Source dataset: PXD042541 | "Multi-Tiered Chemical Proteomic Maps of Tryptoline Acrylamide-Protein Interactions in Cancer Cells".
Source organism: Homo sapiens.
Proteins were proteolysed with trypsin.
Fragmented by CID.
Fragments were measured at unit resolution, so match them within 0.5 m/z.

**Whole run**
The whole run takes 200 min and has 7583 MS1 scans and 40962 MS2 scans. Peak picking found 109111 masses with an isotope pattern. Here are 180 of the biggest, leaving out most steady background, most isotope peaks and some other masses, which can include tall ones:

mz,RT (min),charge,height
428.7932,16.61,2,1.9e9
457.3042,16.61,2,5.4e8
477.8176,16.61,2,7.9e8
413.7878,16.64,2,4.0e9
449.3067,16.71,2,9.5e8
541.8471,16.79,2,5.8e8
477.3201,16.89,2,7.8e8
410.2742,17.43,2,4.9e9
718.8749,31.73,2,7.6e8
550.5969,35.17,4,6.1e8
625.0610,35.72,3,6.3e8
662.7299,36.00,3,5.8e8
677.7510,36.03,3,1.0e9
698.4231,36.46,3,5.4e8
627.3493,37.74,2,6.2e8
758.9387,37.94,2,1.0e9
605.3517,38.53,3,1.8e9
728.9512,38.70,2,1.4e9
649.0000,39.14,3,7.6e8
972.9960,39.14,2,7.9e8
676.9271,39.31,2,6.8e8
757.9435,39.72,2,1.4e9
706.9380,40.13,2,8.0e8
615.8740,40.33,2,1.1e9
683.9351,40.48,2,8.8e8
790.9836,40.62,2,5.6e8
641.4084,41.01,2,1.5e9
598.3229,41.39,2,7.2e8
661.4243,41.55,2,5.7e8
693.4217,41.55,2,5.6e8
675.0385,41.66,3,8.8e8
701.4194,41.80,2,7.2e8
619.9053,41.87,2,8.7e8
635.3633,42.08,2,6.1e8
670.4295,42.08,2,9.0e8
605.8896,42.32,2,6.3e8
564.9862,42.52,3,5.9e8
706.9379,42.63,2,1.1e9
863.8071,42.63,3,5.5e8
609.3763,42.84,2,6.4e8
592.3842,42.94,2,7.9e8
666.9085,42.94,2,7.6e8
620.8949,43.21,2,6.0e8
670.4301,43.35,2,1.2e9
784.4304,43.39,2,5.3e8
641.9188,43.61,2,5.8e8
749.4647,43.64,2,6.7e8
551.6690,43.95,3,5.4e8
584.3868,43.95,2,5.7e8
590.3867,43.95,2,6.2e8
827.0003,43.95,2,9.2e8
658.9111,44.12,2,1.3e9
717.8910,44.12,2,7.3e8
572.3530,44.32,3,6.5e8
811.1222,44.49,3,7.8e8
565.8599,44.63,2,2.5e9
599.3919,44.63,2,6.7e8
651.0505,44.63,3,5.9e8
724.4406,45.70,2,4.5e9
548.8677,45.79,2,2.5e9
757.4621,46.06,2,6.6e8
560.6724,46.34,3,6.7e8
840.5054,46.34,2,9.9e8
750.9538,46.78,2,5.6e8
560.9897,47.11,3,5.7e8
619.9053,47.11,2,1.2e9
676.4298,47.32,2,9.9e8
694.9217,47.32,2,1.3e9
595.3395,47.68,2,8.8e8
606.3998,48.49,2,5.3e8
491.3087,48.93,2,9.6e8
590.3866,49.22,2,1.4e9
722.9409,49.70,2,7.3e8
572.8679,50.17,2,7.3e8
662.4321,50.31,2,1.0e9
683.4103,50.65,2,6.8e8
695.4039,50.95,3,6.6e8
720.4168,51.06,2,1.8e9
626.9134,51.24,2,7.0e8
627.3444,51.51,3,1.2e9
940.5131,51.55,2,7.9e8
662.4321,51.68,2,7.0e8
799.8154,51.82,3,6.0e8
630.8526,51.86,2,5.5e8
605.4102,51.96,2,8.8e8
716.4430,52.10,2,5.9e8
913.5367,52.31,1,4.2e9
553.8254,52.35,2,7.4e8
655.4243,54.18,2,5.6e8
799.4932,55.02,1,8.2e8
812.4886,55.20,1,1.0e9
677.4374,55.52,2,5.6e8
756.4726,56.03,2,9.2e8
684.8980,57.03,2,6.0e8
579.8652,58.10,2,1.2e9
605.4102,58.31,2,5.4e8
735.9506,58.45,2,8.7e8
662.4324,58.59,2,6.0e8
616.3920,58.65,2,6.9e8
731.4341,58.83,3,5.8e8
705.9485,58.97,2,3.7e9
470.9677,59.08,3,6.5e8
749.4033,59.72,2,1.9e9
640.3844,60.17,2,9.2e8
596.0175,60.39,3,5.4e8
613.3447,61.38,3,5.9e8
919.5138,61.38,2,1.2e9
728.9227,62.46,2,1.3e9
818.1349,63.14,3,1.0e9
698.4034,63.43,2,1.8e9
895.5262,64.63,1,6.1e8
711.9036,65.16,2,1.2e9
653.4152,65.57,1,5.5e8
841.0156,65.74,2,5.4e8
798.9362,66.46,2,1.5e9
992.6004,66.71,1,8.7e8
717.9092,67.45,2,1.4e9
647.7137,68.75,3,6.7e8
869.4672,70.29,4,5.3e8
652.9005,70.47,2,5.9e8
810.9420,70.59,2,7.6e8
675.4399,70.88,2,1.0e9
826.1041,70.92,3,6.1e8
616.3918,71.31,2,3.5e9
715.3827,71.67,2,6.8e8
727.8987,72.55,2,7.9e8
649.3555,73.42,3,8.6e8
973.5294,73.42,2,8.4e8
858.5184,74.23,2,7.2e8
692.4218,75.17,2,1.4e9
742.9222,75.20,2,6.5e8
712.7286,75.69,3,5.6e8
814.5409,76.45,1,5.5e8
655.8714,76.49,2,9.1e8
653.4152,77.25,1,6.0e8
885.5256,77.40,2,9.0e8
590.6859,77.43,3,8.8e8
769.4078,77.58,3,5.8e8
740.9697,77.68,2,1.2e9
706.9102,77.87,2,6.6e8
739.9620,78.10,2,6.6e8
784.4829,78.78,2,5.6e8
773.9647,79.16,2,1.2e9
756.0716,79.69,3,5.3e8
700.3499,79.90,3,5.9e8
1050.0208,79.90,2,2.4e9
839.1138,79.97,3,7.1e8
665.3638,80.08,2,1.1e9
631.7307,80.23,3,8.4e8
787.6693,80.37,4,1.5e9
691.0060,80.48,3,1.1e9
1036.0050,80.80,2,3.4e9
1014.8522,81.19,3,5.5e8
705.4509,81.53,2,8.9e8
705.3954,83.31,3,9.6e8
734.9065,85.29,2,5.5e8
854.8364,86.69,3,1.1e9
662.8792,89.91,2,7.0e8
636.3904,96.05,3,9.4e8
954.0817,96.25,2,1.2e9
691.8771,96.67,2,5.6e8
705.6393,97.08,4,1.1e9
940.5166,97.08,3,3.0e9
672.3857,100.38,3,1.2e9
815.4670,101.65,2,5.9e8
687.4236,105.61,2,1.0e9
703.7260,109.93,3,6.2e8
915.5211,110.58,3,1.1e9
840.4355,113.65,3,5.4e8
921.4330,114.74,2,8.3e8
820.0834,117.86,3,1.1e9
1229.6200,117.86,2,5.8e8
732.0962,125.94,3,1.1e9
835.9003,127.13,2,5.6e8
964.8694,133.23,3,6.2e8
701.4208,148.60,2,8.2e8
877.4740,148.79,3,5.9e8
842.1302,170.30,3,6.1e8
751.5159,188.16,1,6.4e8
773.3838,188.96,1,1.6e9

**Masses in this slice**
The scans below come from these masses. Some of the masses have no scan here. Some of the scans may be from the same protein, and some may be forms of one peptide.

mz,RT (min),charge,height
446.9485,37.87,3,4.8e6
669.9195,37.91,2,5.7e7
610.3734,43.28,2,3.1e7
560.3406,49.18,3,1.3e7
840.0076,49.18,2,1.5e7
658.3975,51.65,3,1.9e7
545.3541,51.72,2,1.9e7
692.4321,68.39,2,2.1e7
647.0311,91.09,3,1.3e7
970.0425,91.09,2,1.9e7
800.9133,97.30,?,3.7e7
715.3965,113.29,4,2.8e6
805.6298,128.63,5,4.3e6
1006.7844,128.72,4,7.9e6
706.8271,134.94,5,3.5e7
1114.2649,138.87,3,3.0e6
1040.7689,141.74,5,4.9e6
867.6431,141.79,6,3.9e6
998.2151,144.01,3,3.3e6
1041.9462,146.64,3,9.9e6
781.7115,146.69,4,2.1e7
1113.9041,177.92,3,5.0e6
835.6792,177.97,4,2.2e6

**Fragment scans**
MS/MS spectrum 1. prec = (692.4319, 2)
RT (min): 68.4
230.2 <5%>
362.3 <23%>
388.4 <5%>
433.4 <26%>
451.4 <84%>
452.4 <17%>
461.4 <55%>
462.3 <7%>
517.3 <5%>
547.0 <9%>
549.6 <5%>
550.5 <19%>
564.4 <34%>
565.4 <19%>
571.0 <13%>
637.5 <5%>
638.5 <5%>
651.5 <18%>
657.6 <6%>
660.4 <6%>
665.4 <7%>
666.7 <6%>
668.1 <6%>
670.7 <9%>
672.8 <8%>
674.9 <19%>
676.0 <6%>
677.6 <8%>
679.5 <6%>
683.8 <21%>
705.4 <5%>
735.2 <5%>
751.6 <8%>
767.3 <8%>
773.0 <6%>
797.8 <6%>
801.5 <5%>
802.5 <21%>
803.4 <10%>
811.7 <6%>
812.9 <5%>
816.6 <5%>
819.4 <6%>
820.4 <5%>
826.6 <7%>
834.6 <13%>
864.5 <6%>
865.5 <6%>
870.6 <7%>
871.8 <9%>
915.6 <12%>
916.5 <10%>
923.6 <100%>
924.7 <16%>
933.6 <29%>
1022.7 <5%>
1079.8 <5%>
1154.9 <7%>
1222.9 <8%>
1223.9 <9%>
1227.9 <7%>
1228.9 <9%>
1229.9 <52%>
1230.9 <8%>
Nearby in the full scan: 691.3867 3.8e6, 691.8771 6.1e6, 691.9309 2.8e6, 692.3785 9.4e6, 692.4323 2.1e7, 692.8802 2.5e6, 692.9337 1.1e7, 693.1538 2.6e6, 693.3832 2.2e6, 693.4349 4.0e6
Annotated peaks: 451.4 y1 +K(tmtpro), 550.5 y2 +V, 679.5 y3 +E, 826.6 y4 +F, 923.6 y5 +P, 1022.7 y6 +V, 362.3 b1 +(tmtpro)-G, 461.4 b2 +V, 705.4 b4 +PF, 834.6 b5 +E, 933.6 b6 +V, 816.6 b5-H2O, 915.6 b6-H2O, 433.4 a2 or y1-H2O, 683.8 parent-H2O(2+), 452.4 y1 13C, 924.7 y5 13C
Best match: (tmtpro)-GVPFEVK(tmtpro)
Est. probability: 99%
Source protein: Aminoacyl tRNA synthase complex-interacting multifunctional protein 1 (AIMP1, Q12904)

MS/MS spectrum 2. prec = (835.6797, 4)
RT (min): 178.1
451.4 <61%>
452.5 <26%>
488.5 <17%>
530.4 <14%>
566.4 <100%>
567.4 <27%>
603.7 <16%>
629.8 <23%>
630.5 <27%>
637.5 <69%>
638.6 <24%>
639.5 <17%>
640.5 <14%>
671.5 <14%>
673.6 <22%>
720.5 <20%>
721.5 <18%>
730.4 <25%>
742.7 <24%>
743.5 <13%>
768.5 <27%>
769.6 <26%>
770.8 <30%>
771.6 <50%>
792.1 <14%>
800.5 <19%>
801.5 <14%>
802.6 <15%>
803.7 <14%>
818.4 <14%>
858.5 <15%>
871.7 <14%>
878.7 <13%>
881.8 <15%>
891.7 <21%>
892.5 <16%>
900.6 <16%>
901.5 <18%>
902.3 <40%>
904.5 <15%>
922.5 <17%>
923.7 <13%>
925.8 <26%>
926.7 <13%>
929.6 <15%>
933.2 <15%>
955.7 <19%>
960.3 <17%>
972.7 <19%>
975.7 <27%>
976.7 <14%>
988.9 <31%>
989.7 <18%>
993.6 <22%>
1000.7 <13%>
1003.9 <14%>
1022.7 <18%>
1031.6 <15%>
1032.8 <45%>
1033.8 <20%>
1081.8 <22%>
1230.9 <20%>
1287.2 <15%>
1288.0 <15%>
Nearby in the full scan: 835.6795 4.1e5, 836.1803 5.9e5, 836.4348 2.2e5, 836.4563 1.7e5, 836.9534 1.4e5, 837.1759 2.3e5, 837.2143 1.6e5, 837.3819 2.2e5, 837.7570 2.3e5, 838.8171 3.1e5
Annotated peaks: 451.4 y1 +K(tmtpro), 566.4 y2 +D, 637.5 y3 +A, 768.5 y4 +M, 881.8 y5 +L, 955.7 y14(2+), 671.5 b7, 800.5 b8 +E, 901.5 b9 +T, 972.7 b10 +A, 900.6 b17(2+), 891.7 y13(2+) or b17-H2O(2+), 452.5 y1 13C, 567.4 y2 13C, 638.6 y3 13C
Best match: STNLLAAETASLEEQLQGWGEVMLMADK(tmtpro)
Est. probability: 90%
Source protein: ADP-ribosylation factor-like protein 6-interacting protein 1 (ARL6IP1, Q15041)

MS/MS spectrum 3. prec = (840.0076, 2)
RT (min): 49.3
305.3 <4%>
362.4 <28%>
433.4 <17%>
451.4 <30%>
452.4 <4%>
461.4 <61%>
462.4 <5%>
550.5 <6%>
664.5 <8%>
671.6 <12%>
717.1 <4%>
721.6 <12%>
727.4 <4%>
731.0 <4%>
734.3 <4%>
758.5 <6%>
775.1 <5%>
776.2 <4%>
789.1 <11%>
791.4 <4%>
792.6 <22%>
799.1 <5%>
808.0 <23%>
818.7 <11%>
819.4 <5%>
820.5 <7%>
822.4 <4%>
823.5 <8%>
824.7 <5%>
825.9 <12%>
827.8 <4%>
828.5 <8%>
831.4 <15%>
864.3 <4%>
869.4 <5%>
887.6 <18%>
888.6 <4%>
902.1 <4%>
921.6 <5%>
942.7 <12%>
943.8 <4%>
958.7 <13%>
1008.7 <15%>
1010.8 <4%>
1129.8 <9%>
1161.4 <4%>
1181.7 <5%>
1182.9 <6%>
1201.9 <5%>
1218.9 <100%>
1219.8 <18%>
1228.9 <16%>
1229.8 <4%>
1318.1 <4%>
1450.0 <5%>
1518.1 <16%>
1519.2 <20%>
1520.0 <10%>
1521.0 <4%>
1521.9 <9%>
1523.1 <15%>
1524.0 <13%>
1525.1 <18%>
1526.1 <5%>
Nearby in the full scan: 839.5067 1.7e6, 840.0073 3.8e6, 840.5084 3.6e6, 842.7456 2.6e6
Annotated peaks: 451.4 y1 +K(tmtpro), 550.5 y2 +V, 664.5 y3 +N, 721.6 y4 +G, 792.6 y5 +A, 921.6 y6 +E, 1008.7 y7 +S, 1218.9 y9 +PL, 362.4 b1 +(tmtpro)-G, 461.4 b2 +V, 671.6 b4 +PL, 758.5 b5 +S, 887.6 b6 +E, 958.7 b7 +A, 1129.8 b9 +GN, 1228.9 b10 +V, 433.4 a2 or y1-H2O, 831.4 parent-H2O(2+), 452.4 y1 13C, 462.4 b2 13C, 888.6 b6 13C, 1219.8 y9 13C, 1229.8 b10 13C
Best match: (tmtpro)-GVPLSEAGNVK(tmtpro)
Est. probability: 99%
Source protein: WASP homolog-associated protein with actin, membranes and microtubules (WHAMM, Q8TF30)

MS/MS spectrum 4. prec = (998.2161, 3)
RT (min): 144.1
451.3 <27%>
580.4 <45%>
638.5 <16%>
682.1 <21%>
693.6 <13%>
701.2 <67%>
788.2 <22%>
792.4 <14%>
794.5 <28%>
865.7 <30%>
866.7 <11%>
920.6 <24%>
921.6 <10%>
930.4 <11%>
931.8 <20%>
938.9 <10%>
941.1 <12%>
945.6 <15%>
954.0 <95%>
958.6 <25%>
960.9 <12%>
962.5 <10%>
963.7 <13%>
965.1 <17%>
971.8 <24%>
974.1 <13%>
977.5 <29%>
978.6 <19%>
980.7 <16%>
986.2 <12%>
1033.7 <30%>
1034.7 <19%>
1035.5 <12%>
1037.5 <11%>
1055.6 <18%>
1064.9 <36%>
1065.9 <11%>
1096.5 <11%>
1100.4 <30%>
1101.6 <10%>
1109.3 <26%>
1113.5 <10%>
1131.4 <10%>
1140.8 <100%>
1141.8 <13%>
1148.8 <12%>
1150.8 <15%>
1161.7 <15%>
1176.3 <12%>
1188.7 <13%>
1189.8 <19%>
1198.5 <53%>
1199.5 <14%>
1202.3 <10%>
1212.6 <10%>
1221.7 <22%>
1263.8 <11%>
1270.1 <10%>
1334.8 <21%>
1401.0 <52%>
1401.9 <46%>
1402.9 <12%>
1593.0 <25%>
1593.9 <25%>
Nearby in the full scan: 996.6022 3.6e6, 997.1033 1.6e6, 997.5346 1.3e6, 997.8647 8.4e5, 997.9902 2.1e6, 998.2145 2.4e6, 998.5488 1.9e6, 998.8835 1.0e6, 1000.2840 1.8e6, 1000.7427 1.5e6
Annotated peaks: 451.3 y1 +K(tmtpro), 580.4 y2 +E, 693.6 y3 +L, 794.5 y4 +T, 865.7 y5 +A, 1188.7 y8 +PLL, 1401.0 y10 +PD, 701.2 y10(2+), 980.7 y15(2+), 1037.5 y16(2+) +I, 792.4 b4, 920.6 b5 +Q, 1033.7 b6 +I, 1161.7 b7 +Q, 1593.0 b11, 1064.9 b16(2+), 1100.4 b17(2+) +A, 1150.8 b18(2+) +T, 788.2 b11-H2O(2+), 1055.6 b16-H2O(2+), 1198.5 b19-H2O(2+), 1334.8 a9, 866.7 y5 13C, 921.6 b5 13C, 1034.7 b6 13C, 1401.9 y10 13C, 1593.9 b11 13C
Best match: (tmtpro)-DQMLQIQNSTEPDPLLATLEK(tmtpro)
Est. probability: 99%
Source protein: Serine/threonine-protein phosphatase 6 regulatory subunit 3 (PPP6R3, Q5H9R7)

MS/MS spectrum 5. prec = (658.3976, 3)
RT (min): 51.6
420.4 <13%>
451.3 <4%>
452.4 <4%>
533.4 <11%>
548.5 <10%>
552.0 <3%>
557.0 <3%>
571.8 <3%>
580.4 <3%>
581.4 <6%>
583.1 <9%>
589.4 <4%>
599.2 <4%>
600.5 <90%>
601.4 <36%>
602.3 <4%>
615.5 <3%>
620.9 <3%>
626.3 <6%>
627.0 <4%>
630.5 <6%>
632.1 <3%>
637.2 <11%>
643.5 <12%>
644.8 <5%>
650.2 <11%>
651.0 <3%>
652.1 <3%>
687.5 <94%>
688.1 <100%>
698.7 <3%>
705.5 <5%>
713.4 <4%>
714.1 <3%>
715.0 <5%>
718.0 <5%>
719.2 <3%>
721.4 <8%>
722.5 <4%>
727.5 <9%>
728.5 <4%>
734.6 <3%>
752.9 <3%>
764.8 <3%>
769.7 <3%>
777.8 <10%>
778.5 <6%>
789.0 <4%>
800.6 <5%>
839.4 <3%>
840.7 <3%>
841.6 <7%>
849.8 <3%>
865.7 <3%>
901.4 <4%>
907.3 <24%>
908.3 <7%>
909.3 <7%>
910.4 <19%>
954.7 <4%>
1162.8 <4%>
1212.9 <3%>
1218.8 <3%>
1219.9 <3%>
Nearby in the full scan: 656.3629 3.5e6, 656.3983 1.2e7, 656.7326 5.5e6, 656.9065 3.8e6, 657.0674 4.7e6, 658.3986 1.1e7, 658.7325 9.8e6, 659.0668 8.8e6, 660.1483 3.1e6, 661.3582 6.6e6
Annotated peaks: 600.5 y6, 721.4 y11(2+), 777.8 y12(2+) +L, 420.4 b1 +(tmtpro)-D, 533.4 b2 +L, 630.5 b3 +P, 727.5 b4 +P, 687.5 b7(2+) +VK(tmtpro)D, 601.4 y6 13C, 728.5 b4 13C
Best match: (tmtpro)-DLPPVK(tmtpro)DPGALSR
Est. probability: 98%
Source protein: Three-prime repair exonuclease 1 (TREX1, Q9NSU2)

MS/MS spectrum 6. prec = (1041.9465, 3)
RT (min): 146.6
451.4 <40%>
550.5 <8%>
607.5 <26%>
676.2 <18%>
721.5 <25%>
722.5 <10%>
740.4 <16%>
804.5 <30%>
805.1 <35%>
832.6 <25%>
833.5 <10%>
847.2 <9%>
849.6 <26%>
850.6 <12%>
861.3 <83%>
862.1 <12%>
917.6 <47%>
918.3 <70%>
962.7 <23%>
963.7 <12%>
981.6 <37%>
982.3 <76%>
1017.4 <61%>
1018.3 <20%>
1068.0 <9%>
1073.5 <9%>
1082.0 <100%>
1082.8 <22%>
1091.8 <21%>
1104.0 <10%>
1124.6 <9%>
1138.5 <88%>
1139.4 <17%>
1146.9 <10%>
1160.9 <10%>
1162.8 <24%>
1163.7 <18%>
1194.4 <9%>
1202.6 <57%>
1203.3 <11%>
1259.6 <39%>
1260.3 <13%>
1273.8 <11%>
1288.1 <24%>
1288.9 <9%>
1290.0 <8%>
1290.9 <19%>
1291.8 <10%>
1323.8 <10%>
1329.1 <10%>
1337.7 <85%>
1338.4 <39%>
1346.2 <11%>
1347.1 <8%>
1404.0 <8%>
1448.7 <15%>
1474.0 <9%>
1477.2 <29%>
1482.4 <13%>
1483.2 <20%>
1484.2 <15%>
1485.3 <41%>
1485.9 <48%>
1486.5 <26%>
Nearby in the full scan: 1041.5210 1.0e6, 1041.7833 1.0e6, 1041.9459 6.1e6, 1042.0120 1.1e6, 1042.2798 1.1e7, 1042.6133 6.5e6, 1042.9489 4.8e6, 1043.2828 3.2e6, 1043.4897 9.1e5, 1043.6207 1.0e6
Annotated peaks: 451.4 y1 +K(tmtpro), 550.5 y2 +V, 607.5 y3 +G, 721.5 y4 +N, 849.6 y5 +Q, 962.7 y6 +I, 1091.8 y7 +E, 1162.8 y8 +A, 1290.9 y9 +Q, 1404.0 y10 +I, 1104.0 y14(2+), 1346.2 y18(2+), 676.2 b6(2+), 804.5 b8(2+) +QE, 861.3 b9(2+) +L, 917.6 b10(2+) +I, 981.6 b11(2+) +Q, 1017.4 b12(2+) +A, 1082.0 b13(2+) +E, 1138.5 b14(2+) +I, 1202.6 b15(2+) +Q, 1259.6 b16(2+) +N, 1288.1 b17(2+) +G, 1337.7 b18(2+) +V, 832.6 y5-NH3, 722.5 y4 13C, 833.5 y5-NH3 13C, 850.6 y5 13C, 963.7 y6 13C, 1163.7 y8 13C, 1291.8 y9 13C
Best match: (tmtpro)-EIEELK(tmtpro)QELIQAEIQNGVK(tmtpro)
Est. probability: 99%
Source protein: Aminoacyl tRNA synthase complex-interacting multifunctional protein 1 (AIMP1, Q12904)

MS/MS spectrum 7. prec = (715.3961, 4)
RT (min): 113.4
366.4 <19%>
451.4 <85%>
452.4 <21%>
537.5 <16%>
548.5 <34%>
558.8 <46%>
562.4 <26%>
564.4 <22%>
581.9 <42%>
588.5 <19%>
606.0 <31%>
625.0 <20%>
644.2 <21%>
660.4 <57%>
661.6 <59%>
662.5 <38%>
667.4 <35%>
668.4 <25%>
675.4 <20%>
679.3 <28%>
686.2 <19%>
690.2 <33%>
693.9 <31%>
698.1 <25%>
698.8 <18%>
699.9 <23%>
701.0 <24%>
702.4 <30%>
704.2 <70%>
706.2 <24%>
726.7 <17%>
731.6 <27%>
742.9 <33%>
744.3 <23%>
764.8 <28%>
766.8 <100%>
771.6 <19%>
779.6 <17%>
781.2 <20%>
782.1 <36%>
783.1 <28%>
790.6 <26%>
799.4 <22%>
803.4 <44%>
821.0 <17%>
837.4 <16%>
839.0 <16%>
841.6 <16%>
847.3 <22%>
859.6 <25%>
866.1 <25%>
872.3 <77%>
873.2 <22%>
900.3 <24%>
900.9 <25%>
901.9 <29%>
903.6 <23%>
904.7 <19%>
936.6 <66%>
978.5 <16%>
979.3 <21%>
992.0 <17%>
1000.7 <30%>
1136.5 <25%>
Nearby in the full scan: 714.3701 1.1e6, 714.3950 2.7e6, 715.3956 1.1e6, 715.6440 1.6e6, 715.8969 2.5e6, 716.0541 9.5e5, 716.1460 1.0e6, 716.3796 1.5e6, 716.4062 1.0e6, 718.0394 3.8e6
Annotated peaks: 451.4 y1 +K(tmtpro), 588.5 y2 +H, 903.6 y4 +WE, 537.5 y6(2+) +AV, 606.0 y7(2+) +H, 726.7 y9(2+) +QL, 790.6 y10(2+) +Q, 872.3 y11(2+) +Y, 581.9 y11(3+), 936.6 y12(2+) +E, 625.0 y12(3+), 1000.7 y13(2+) +Q, 667.4 y13(3+), 660.4 b3 +(tmtpro)-LEL, 731.6 b4 +A, 859.6 b5 +Q, 978.5 b14(2+), 841.6 b5-H2O, 704.2 b9(2+) or y14-H2O(3+), 452.4 y1 13C
Best match: (tmtpro)-LELAQQEYQQLHAVWEHK(tmtpro)
Est. probability: 99%
Source protein: Protein KIBRA (WWC1, Q8IX03)

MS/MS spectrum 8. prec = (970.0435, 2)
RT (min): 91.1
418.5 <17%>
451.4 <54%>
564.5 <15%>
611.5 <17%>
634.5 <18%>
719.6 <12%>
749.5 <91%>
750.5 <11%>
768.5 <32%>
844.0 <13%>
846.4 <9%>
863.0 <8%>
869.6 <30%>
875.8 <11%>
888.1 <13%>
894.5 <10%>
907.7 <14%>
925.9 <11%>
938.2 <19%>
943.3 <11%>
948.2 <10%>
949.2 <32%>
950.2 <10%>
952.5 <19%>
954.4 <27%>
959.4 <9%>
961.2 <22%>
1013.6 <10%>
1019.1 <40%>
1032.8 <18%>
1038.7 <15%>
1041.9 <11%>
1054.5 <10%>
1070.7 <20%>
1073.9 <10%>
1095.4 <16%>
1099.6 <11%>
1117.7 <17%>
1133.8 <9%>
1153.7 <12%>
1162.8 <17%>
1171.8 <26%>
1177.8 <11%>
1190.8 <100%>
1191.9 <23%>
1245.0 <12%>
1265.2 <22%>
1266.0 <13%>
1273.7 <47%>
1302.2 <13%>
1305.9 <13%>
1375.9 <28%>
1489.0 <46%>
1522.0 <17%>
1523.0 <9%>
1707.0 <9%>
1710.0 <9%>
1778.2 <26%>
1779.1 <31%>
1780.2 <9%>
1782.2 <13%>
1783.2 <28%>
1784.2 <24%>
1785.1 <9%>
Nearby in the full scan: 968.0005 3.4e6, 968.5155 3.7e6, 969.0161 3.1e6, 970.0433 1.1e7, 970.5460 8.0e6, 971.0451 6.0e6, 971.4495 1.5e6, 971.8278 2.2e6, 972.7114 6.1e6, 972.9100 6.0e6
Annotated peaks: 451.4 y1 +K(tmtpro), 564.5 y2 +I, 768.5 y4 +GF, 869.6 y5 +T, 1032.8 y6 +Y, 1133.8 y7 +T, 1190.8 y8 +G, 1305.9 y9 +D, 1522.0 y11 +SE, 418.5 b1 +(tmtpro)-L, 634.5 b3 +SE, 749.5 b4 +D, 907.7 b6 +GT, 1070.7 b7 +Y, 1171.8 b8 +T, 1375.9 b10 +GF, 1489.0 b11 +I, 1153.7 b8-H2O, 961.2 parent-H2O(2+), 750.5 b4 13C, 1191.9 y8 13C, 1523.0 y11 13C
Best match: (tmtpro)-LSEDGTYTGFIK(tmtpro)
Est. probability: 99%
Source protein: Ras association domain-containing protein 5 (RASSF5, Q8WWW0)

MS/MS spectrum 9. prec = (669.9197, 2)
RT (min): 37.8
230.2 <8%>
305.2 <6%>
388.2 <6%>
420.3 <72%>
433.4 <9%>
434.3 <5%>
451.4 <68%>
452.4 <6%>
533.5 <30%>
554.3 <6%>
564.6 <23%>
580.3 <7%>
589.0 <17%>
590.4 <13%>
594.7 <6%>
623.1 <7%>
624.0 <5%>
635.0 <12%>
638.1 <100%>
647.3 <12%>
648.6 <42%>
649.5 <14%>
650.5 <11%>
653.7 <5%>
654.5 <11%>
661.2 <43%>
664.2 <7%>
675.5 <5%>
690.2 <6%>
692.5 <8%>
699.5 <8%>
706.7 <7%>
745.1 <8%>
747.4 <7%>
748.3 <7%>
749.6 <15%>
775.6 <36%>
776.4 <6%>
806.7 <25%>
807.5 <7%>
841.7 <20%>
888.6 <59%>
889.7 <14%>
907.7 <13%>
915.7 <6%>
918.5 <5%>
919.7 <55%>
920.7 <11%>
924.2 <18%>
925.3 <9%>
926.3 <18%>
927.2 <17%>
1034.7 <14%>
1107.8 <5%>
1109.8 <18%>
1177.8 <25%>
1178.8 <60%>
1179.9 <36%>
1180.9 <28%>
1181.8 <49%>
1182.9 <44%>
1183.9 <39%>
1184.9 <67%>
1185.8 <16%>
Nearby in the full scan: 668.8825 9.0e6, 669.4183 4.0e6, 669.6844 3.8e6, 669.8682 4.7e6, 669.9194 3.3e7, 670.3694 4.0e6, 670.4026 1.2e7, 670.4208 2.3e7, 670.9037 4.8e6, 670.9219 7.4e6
Annotated peaks: 451.4 y1 +K(tmtpro), 564.6 y2 +I, 692.5 y3 +Q, 749.6 y4 +G, 806.7 y5 +G, 919.7 y6 +L, 420.3 b1 +(tmtpro)-D, 533.5 b2 +L, 590.4 b3 +G, 775.6 b5 +GQ, 888.6 b6 +I, 433.4 y1-H2O, 661.2 parent-H2O(2+), 452.4 y1 13C, 807.5 y5 13C, 889.7 b6 13C, 920.7 y6 13C
Best match: (tmtpro)-DLGGQIK(tmtpro)
Est. probability: 99%
Source protein: Origin recognition complex subunit 3 (ORC3, Q9UBD5)

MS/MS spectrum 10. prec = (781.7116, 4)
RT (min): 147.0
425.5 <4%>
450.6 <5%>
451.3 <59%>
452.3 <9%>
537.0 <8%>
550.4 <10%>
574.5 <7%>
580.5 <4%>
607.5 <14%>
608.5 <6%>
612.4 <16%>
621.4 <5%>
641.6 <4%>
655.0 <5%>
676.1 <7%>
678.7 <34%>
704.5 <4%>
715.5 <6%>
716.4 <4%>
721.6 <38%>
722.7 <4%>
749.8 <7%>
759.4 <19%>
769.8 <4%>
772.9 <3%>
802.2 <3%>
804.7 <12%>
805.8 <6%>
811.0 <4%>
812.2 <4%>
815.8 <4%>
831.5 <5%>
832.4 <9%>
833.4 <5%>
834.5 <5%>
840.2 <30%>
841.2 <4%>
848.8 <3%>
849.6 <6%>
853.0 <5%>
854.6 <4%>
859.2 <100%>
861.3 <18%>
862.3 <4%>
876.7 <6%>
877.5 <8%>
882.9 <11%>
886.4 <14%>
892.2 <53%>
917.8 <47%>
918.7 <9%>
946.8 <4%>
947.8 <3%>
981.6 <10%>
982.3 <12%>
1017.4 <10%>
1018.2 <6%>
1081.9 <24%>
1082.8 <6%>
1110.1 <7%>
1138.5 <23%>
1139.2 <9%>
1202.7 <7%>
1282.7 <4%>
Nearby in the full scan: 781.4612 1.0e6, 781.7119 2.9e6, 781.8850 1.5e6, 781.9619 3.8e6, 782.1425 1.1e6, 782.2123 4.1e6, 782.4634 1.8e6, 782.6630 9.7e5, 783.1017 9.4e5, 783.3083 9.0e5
Same neutral mass as scan 6, at another charge and at about the same time. Shared peaks include scan 6's b12(2+), b13(2+), b14(2+), y1, y2, y3, y4 and y5.
Annotated peaks: 451.3 y1 +K(tmtpro), 550.4 y2 +V, 607.5 y3 +G, 721.6 y4 +N, 849.6 y5 +Q, 759.4 y11(2+), 804.7 b8(2+), 861.3 b9(2+) +L, 917.8 b10(2+) +I, 981.6 b11(2+) +Q, 1017.4 b12(2+) +A, 1081.9 b13(2+) +E, 1138.5 b14(2+) +I, 704.5 y4-NH3, 452.3 y1 13C, 608.5 y3 13C, 722.7 y4 13C
Best match: (tmtpro)-EIEELK(tmtpro)QELIQAEIQNGVK(tmtpro)
Est. probability: 99%
Source protein: Aminoacyl tRNA synthase complex-interacting multifunctional protein 1 (AIMP1, Q12904)

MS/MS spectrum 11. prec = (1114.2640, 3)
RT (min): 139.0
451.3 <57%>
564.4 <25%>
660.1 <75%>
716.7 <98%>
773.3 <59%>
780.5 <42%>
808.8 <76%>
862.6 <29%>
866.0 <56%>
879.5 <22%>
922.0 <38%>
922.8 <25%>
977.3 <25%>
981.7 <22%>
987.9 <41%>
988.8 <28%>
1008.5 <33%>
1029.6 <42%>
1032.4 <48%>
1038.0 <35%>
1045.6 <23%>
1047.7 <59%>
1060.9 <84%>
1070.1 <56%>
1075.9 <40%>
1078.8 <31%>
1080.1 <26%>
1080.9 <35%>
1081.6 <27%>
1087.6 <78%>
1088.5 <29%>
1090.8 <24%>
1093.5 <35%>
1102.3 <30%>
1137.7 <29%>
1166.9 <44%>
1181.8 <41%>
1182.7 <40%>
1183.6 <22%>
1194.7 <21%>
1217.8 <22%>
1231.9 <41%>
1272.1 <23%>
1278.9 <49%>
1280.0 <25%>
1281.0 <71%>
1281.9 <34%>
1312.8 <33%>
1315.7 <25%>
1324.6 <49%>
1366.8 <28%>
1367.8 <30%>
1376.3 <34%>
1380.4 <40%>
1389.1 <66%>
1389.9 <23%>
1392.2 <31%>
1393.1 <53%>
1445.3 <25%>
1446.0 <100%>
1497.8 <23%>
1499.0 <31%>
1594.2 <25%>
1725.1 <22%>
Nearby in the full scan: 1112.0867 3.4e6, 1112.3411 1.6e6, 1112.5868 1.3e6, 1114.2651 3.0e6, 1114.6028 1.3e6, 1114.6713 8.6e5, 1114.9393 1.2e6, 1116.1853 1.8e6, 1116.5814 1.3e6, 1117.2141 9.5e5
Annotated peaks: 451.3 y1 +K(tmtpro), 564.4 y2 +I, 780.5 y4 +SE, 879.5 y5 +V, 1008.5 y6 +E, 1137.7 y7 +E, 1366.8 y9 +TQ, 1497.8 y10 +M, 1725.1 y13 +GGL, 1080.1 y17(2+), 981.7 b6, 1181.8 b8 +AE, 660.1 b9(2+) +H, 716.7 b10(2+) +L, 773.3 b11(2+) +I, 808.8 b12(2+) +A, 922.0 b15(2+) +GGL, 987.9 b16(2+) +M, 1038.0 b17(2+) +T, 1102.3 b18(2+) +Q, 1166.9 b19(2+) +E, 1281.0 b21(2+) +EV, 1324.6 b22(2+) +S, 1389.1 b23(2+) +E, 1445.3 b24(2+) +I, 862.6 y5-NH3, 1272.1 b21-NH3(2+) or b21-H2O(2+), 1367.8 y9 13C
Best match: (tmtpro)-SIPDTYAEHLIAGGLMTQEEVSEIK(tmtpro) via the M+1 peak
Est. probability: 15%
Runners-up: (tmtpro)-SIPDTYAEHLIAGGLMTQ(deam)EEVSEIK(tmtpro) (10%)
Source protein: 2-oxoadipate dehydrogenase complex component E1 (DHTKD1, Q96HY7), if the peptide is right

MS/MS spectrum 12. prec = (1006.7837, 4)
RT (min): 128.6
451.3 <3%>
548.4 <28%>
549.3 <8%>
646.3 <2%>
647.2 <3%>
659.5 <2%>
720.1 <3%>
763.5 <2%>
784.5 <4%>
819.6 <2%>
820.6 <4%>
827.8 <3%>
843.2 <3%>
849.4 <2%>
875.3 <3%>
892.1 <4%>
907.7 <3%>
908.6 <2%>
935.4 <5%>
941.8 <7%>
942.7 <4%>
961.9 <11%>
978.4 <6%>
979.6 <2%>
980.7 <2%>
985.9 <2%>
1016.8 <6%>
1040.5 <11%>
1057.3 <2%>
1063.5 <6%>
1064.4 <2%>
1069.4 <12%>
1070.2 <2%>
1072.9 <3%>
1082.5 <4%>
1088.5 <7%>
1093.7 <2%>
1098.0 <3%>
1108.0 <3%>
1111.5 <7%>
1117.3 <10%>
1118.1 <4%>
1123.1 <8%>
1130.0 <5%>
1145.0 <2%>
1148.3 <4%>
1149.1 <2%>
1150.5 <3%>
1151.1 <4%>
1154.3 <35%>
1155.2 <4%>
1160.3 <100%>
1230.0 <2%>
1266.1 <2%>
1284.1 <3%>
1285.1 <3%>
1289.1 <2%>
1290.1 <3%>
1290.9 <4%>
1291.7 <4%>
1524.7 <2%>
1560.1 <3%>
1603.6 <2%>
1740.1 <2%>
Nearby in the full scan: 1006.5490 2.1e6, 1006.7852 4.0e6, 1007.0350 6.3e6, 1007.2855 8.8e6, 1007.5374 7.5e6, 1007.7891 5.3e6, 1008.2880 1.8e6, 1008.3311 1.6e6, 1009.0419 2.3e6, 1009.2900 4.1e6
Annotated peaks: 451.3 y1 +K(tmtpro), 548.4 y2 +P, 763.5 y4 +SQ, 820.6 y5 +G, 907.7 y6 +S, 1093.7 y8 +DA, 720.1 b9(2+), 941.8 b13(2+), 1117.3 b24(3+), 659.5 y3-NH3, 549.3 y2 13C
Best match: (tmtpro)-RIEEFLAQFQSLDETK(tmtpro)EEEDASGSQPK(tmtpro)
Est. probability: 99%
Source protein: Origin recognition complex subunit 3 (ORC3, Q9UBD5)

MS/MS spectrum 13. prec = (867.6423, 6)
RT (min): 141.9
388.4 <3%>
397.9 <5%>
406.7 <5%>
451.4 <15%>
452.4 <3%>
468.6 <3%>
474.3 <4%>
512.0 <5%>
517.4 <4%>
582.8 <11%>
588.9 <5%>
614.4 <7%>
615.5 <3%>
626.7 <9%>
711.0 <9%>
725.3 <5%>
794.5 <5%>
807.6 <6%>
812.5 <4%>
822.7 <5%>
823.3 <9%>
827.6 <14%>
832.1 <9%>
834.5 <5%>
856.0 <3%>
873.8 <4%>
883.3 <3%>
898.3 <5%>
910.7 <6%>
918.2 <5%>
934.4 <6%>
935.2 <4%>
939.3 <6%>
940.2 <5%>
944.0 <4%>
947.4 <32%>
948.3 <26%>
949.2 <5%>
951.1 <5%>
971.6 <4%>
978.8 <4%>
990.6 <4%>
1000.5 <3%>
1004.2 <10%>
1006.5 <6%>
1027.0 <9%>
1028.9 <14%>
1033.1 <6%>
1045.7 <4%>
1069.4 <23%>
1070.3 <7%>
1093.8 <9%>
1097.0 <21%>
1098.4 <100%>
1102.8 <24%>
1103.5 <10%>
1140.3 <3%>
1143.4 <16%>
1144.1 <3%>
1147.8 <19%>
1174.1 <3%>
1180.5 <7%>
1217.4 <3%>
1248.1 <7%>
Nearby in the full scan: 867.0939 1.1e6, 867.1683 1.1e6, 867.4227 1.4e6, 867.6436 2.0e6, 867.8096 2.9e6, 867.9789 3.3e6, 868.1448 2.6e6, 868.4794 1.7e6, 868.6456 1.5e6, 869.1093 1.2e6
Annotated peaks: 451.4 y1 +K(tmtpro), 614.4 y2 +Y, 812.5 y4 +PT, 1102.8 y22(3+), 517.4 b2 +(tmtpro)-VL, 711.0 b8(2+), 832.1 b10(2+) +LE, 1004.2 b21(3+), 794.5 y4-H2O, 452.4 y1 13C, 615.5 y2 13C
Best match: (tmtpro)-VLQNGGDK(tmtpro)LETMPLYLEDDIRPDIK(tmtpro)DDIYDPTYK(tmtpro) via the M+1 peak
Est. probability: 75%
Runners-up: (tmtpro)-VLQN(deam)GGDK(tmtpro)LETMPLYLEDDIRPDIK(tmtpro)DDIYDPTYK(tmtpro) (15%)
Source protein: Stearoyl-CoA desaturase (SCD, O00767)

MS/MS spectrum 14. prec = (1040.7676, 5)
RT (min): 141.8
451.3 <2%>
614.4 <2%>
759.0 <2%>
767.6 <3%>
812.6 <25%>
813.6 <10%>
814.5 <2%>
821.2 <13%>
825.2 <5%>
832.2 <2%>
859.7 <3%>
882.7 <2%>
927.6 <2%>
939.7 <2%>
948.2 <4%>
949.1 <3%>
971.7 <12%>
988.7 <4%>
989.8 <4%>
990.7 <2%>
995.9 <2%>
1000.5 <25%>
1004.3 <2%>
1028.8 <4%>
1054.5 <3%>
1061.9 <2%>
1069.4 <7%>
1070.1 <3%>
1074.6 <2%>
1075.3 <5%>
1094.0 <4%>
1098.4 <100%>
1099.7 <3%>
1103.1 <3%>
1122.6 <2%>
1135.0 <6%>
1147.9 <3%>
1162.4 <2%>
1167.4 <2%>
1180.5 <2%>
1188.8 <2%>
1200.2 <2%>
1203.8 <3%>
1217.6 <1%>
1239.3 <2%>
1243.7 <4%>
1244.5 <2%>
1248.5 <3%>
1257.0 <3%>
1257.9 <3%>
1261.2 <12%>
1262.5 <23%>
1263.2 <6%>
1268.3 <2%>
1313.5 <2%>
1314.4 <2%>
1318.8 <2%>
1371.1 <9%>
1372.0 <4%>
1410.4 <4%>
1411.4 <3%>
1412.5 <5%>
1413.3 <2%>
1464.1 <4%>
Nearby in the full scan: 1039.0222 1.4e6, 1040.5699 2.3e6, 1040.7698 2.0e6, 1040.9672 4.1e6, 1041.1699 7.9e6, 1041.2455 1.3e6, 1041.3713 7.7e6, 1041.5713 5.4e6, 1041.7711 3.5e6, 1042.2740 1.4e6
Annotated peaks: 614.4 y2 +YK(tmtpro), 812.6 y4 +PT, 927.6 y5 +D, 1203.8 y7 +IY, 1410.4 y18(2+), 988.7 b7, 767.6 b9(2+) +K(tmtpro)L, 948.2 b12(2+) +ETM, 1371.1 b19(2+) or b28(3+), 813.6 y4 13C
Best match: (tmtpro)-VLQNGGDK(tmtpro)LETMPLYLEDDIRPDIK(tmtpro)DDIYDPTYK(tmtpro)
Est. probability: 99%
Source protein: Stearoyl-CoA desaturase (SCD, O00767)

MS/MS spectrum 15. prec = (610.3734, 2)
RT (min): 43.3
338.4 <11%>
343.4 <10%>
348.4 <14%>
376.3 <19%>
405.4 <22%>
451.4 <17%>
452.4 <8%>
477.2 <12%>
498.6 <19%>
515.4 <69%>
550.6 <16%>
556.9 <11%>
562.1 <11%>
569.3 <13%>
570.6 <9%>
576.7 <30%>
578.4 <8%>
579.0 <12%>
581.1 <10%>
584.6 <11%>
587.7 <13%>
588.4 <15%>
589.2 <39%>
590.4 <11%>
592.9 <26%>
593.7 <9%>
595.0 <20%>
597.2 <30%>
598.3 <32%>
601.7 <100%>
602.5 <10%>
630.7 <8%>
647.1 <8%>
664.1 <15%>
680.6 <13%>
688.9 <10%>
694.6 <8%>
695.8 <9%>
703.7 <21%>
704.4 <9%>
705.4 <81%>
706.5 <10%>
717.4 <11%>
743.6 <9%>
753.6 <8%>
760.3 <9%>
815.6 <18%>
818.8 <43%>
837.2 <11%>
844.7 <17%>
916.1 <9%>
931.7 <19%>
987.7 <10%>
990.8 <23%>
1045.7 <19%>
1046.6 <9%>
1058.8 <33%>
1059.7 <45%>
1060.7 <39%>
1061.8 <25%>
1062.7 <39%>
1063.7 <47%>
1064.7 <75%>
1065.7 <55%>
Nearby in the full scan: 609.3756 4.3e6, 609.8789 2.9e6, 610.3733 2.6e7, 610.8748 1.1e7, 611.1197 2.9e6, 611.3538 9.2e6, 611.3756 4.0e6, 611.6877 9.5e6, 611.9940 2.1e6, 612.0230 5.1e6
Annotated peaks: 717.4 y6, 844.7 b5, 931.7 b6 +S, 1045.7 b7 +N, 376.3 y3 or a1, 601.7 parent-H2O(2+), 1046.6 b7 13C
Best match: (tmtpro)-VVDLLSNR
Est. probability: 55%
Source protein: Rho GTPase-activating protein 21 (ARHGAP21, Q5T5U3), if the peptide is right

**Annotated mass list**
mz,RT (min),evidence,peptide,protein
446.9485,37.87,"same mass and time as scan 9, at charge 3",(tmtpro)-DLGGQIK(tmtpro),ORC3
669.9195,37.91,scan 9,(tmtpro)-DLGGQIK(tmtpro),ORC3
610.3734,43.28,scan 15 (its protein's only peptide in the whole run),(tmtpro)-VVDLLSNR (uncertain),"ARHGAP21, if the peptide is right (rests on one peptide)"
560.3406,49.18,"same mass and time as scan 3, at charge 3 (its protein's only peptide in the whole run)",(tmtpro)-GVPLSEAGNVK(tmtpro),WHAMM (rests on one peptide)
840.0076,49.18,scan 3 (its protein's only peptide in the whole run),(tmtpro)-GVPLSEAGNVK(tmtpro),WHAMM (rests on one peptide)
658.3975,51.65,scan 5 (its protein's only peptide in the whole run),(tmtpro)-DLPPVK(tmtpro)DPGALSR,TREX1 (rests on one peptide)
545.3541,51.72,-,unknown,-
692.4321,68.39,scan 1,(tmtpro)-GVPFEVK(tmtpro),AIMP1
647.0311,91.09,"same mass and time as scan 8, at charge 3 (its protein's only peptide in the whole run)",(tmtpro)-LSEDGTYTGFIK(tmtpro),RASSF5 (rests on one peptide)
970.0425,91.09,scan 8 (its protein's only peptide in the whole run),(tmtpro)-LSEDGTYTGFIK(tmtpro),RASSF5 (rests on one peptide)
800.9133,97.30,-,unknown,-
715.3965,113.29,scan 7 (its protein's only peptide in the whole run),(tmtpro)-LELAQQEYQQLHAVWEHK(tmtpro),WWC1 (rests on one peptide)
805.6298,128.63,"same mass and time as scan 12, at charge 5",(tmtpro)-RIEEFLAQFQSLDETK(tmtpro)EEEDASGSQPK(tmtpro),ORC3
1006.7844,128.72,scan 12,(tmtpro)-RIEEFLAQFQSLDETK(tmtpro)EEEDASGSQPK(tmtpro),ORC3
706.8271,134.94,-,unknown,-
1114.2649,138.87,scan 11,(tmtpro)-SIPDTYAEHLIAGGLMTQEEVSEIK(tmtpro) via the M+1 peak (only a guess),"DHTKD1, if the peptide is right"
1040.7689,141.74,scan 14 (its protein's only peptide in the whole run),(tmtpro)-VLQNGGDK(tmtpro)LETMPLYLEDDIRPDIK(tmtpro)DDIYDPTYK(tmtpro),SCD (rests on one peptide)
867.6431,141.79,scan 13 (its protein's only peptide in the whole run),(tmtpro)-VLQNGGDK(tmtpro)LETMPLYLEDDIRPDIK(tmtpro)DDIYDPTYK(tmtpro) via the M+1 peak (uncertain),SCD (rests on one peptide)
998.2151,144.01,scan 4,(tmtpro)-DQMLQIQNSTEPDPLLATLEK(tmtpro),PPP6R3
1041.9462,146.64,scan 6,(tmtpro)-EIEELK(tmtpro)QELIQAEIQNGVK(tmtpro),AIMP1
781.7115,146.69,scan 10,(tmtpro)-EIEELK(tmtpro)QELIQAEIQNGVK(tmtpro),AIMP1
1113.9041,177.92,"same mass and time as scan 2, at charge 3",STNLLAAETASLEEQLQGWGEVMLMADK(tmtpro),ARL6IP1
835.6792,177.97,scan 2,STNLLAAETASLEEQLQGWGEVMLMADK(tmtpro),ARL6IP1

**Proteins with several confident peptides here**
- Scans 1, 6 and 10: 2 peptides of Aminoacyl tRNA synthase complex-interacting multifunctional protein 1 (AIMP1, Q12904). These scans cover residues 58-76 and 290-296 of its 312 residues.
- Scans 9 and 12: 2 peptides of Origin recognition complex subunit 3 (ORC3, Q9UBD5). These scans cover residues 90-96 and 493-519 of its 711 residues.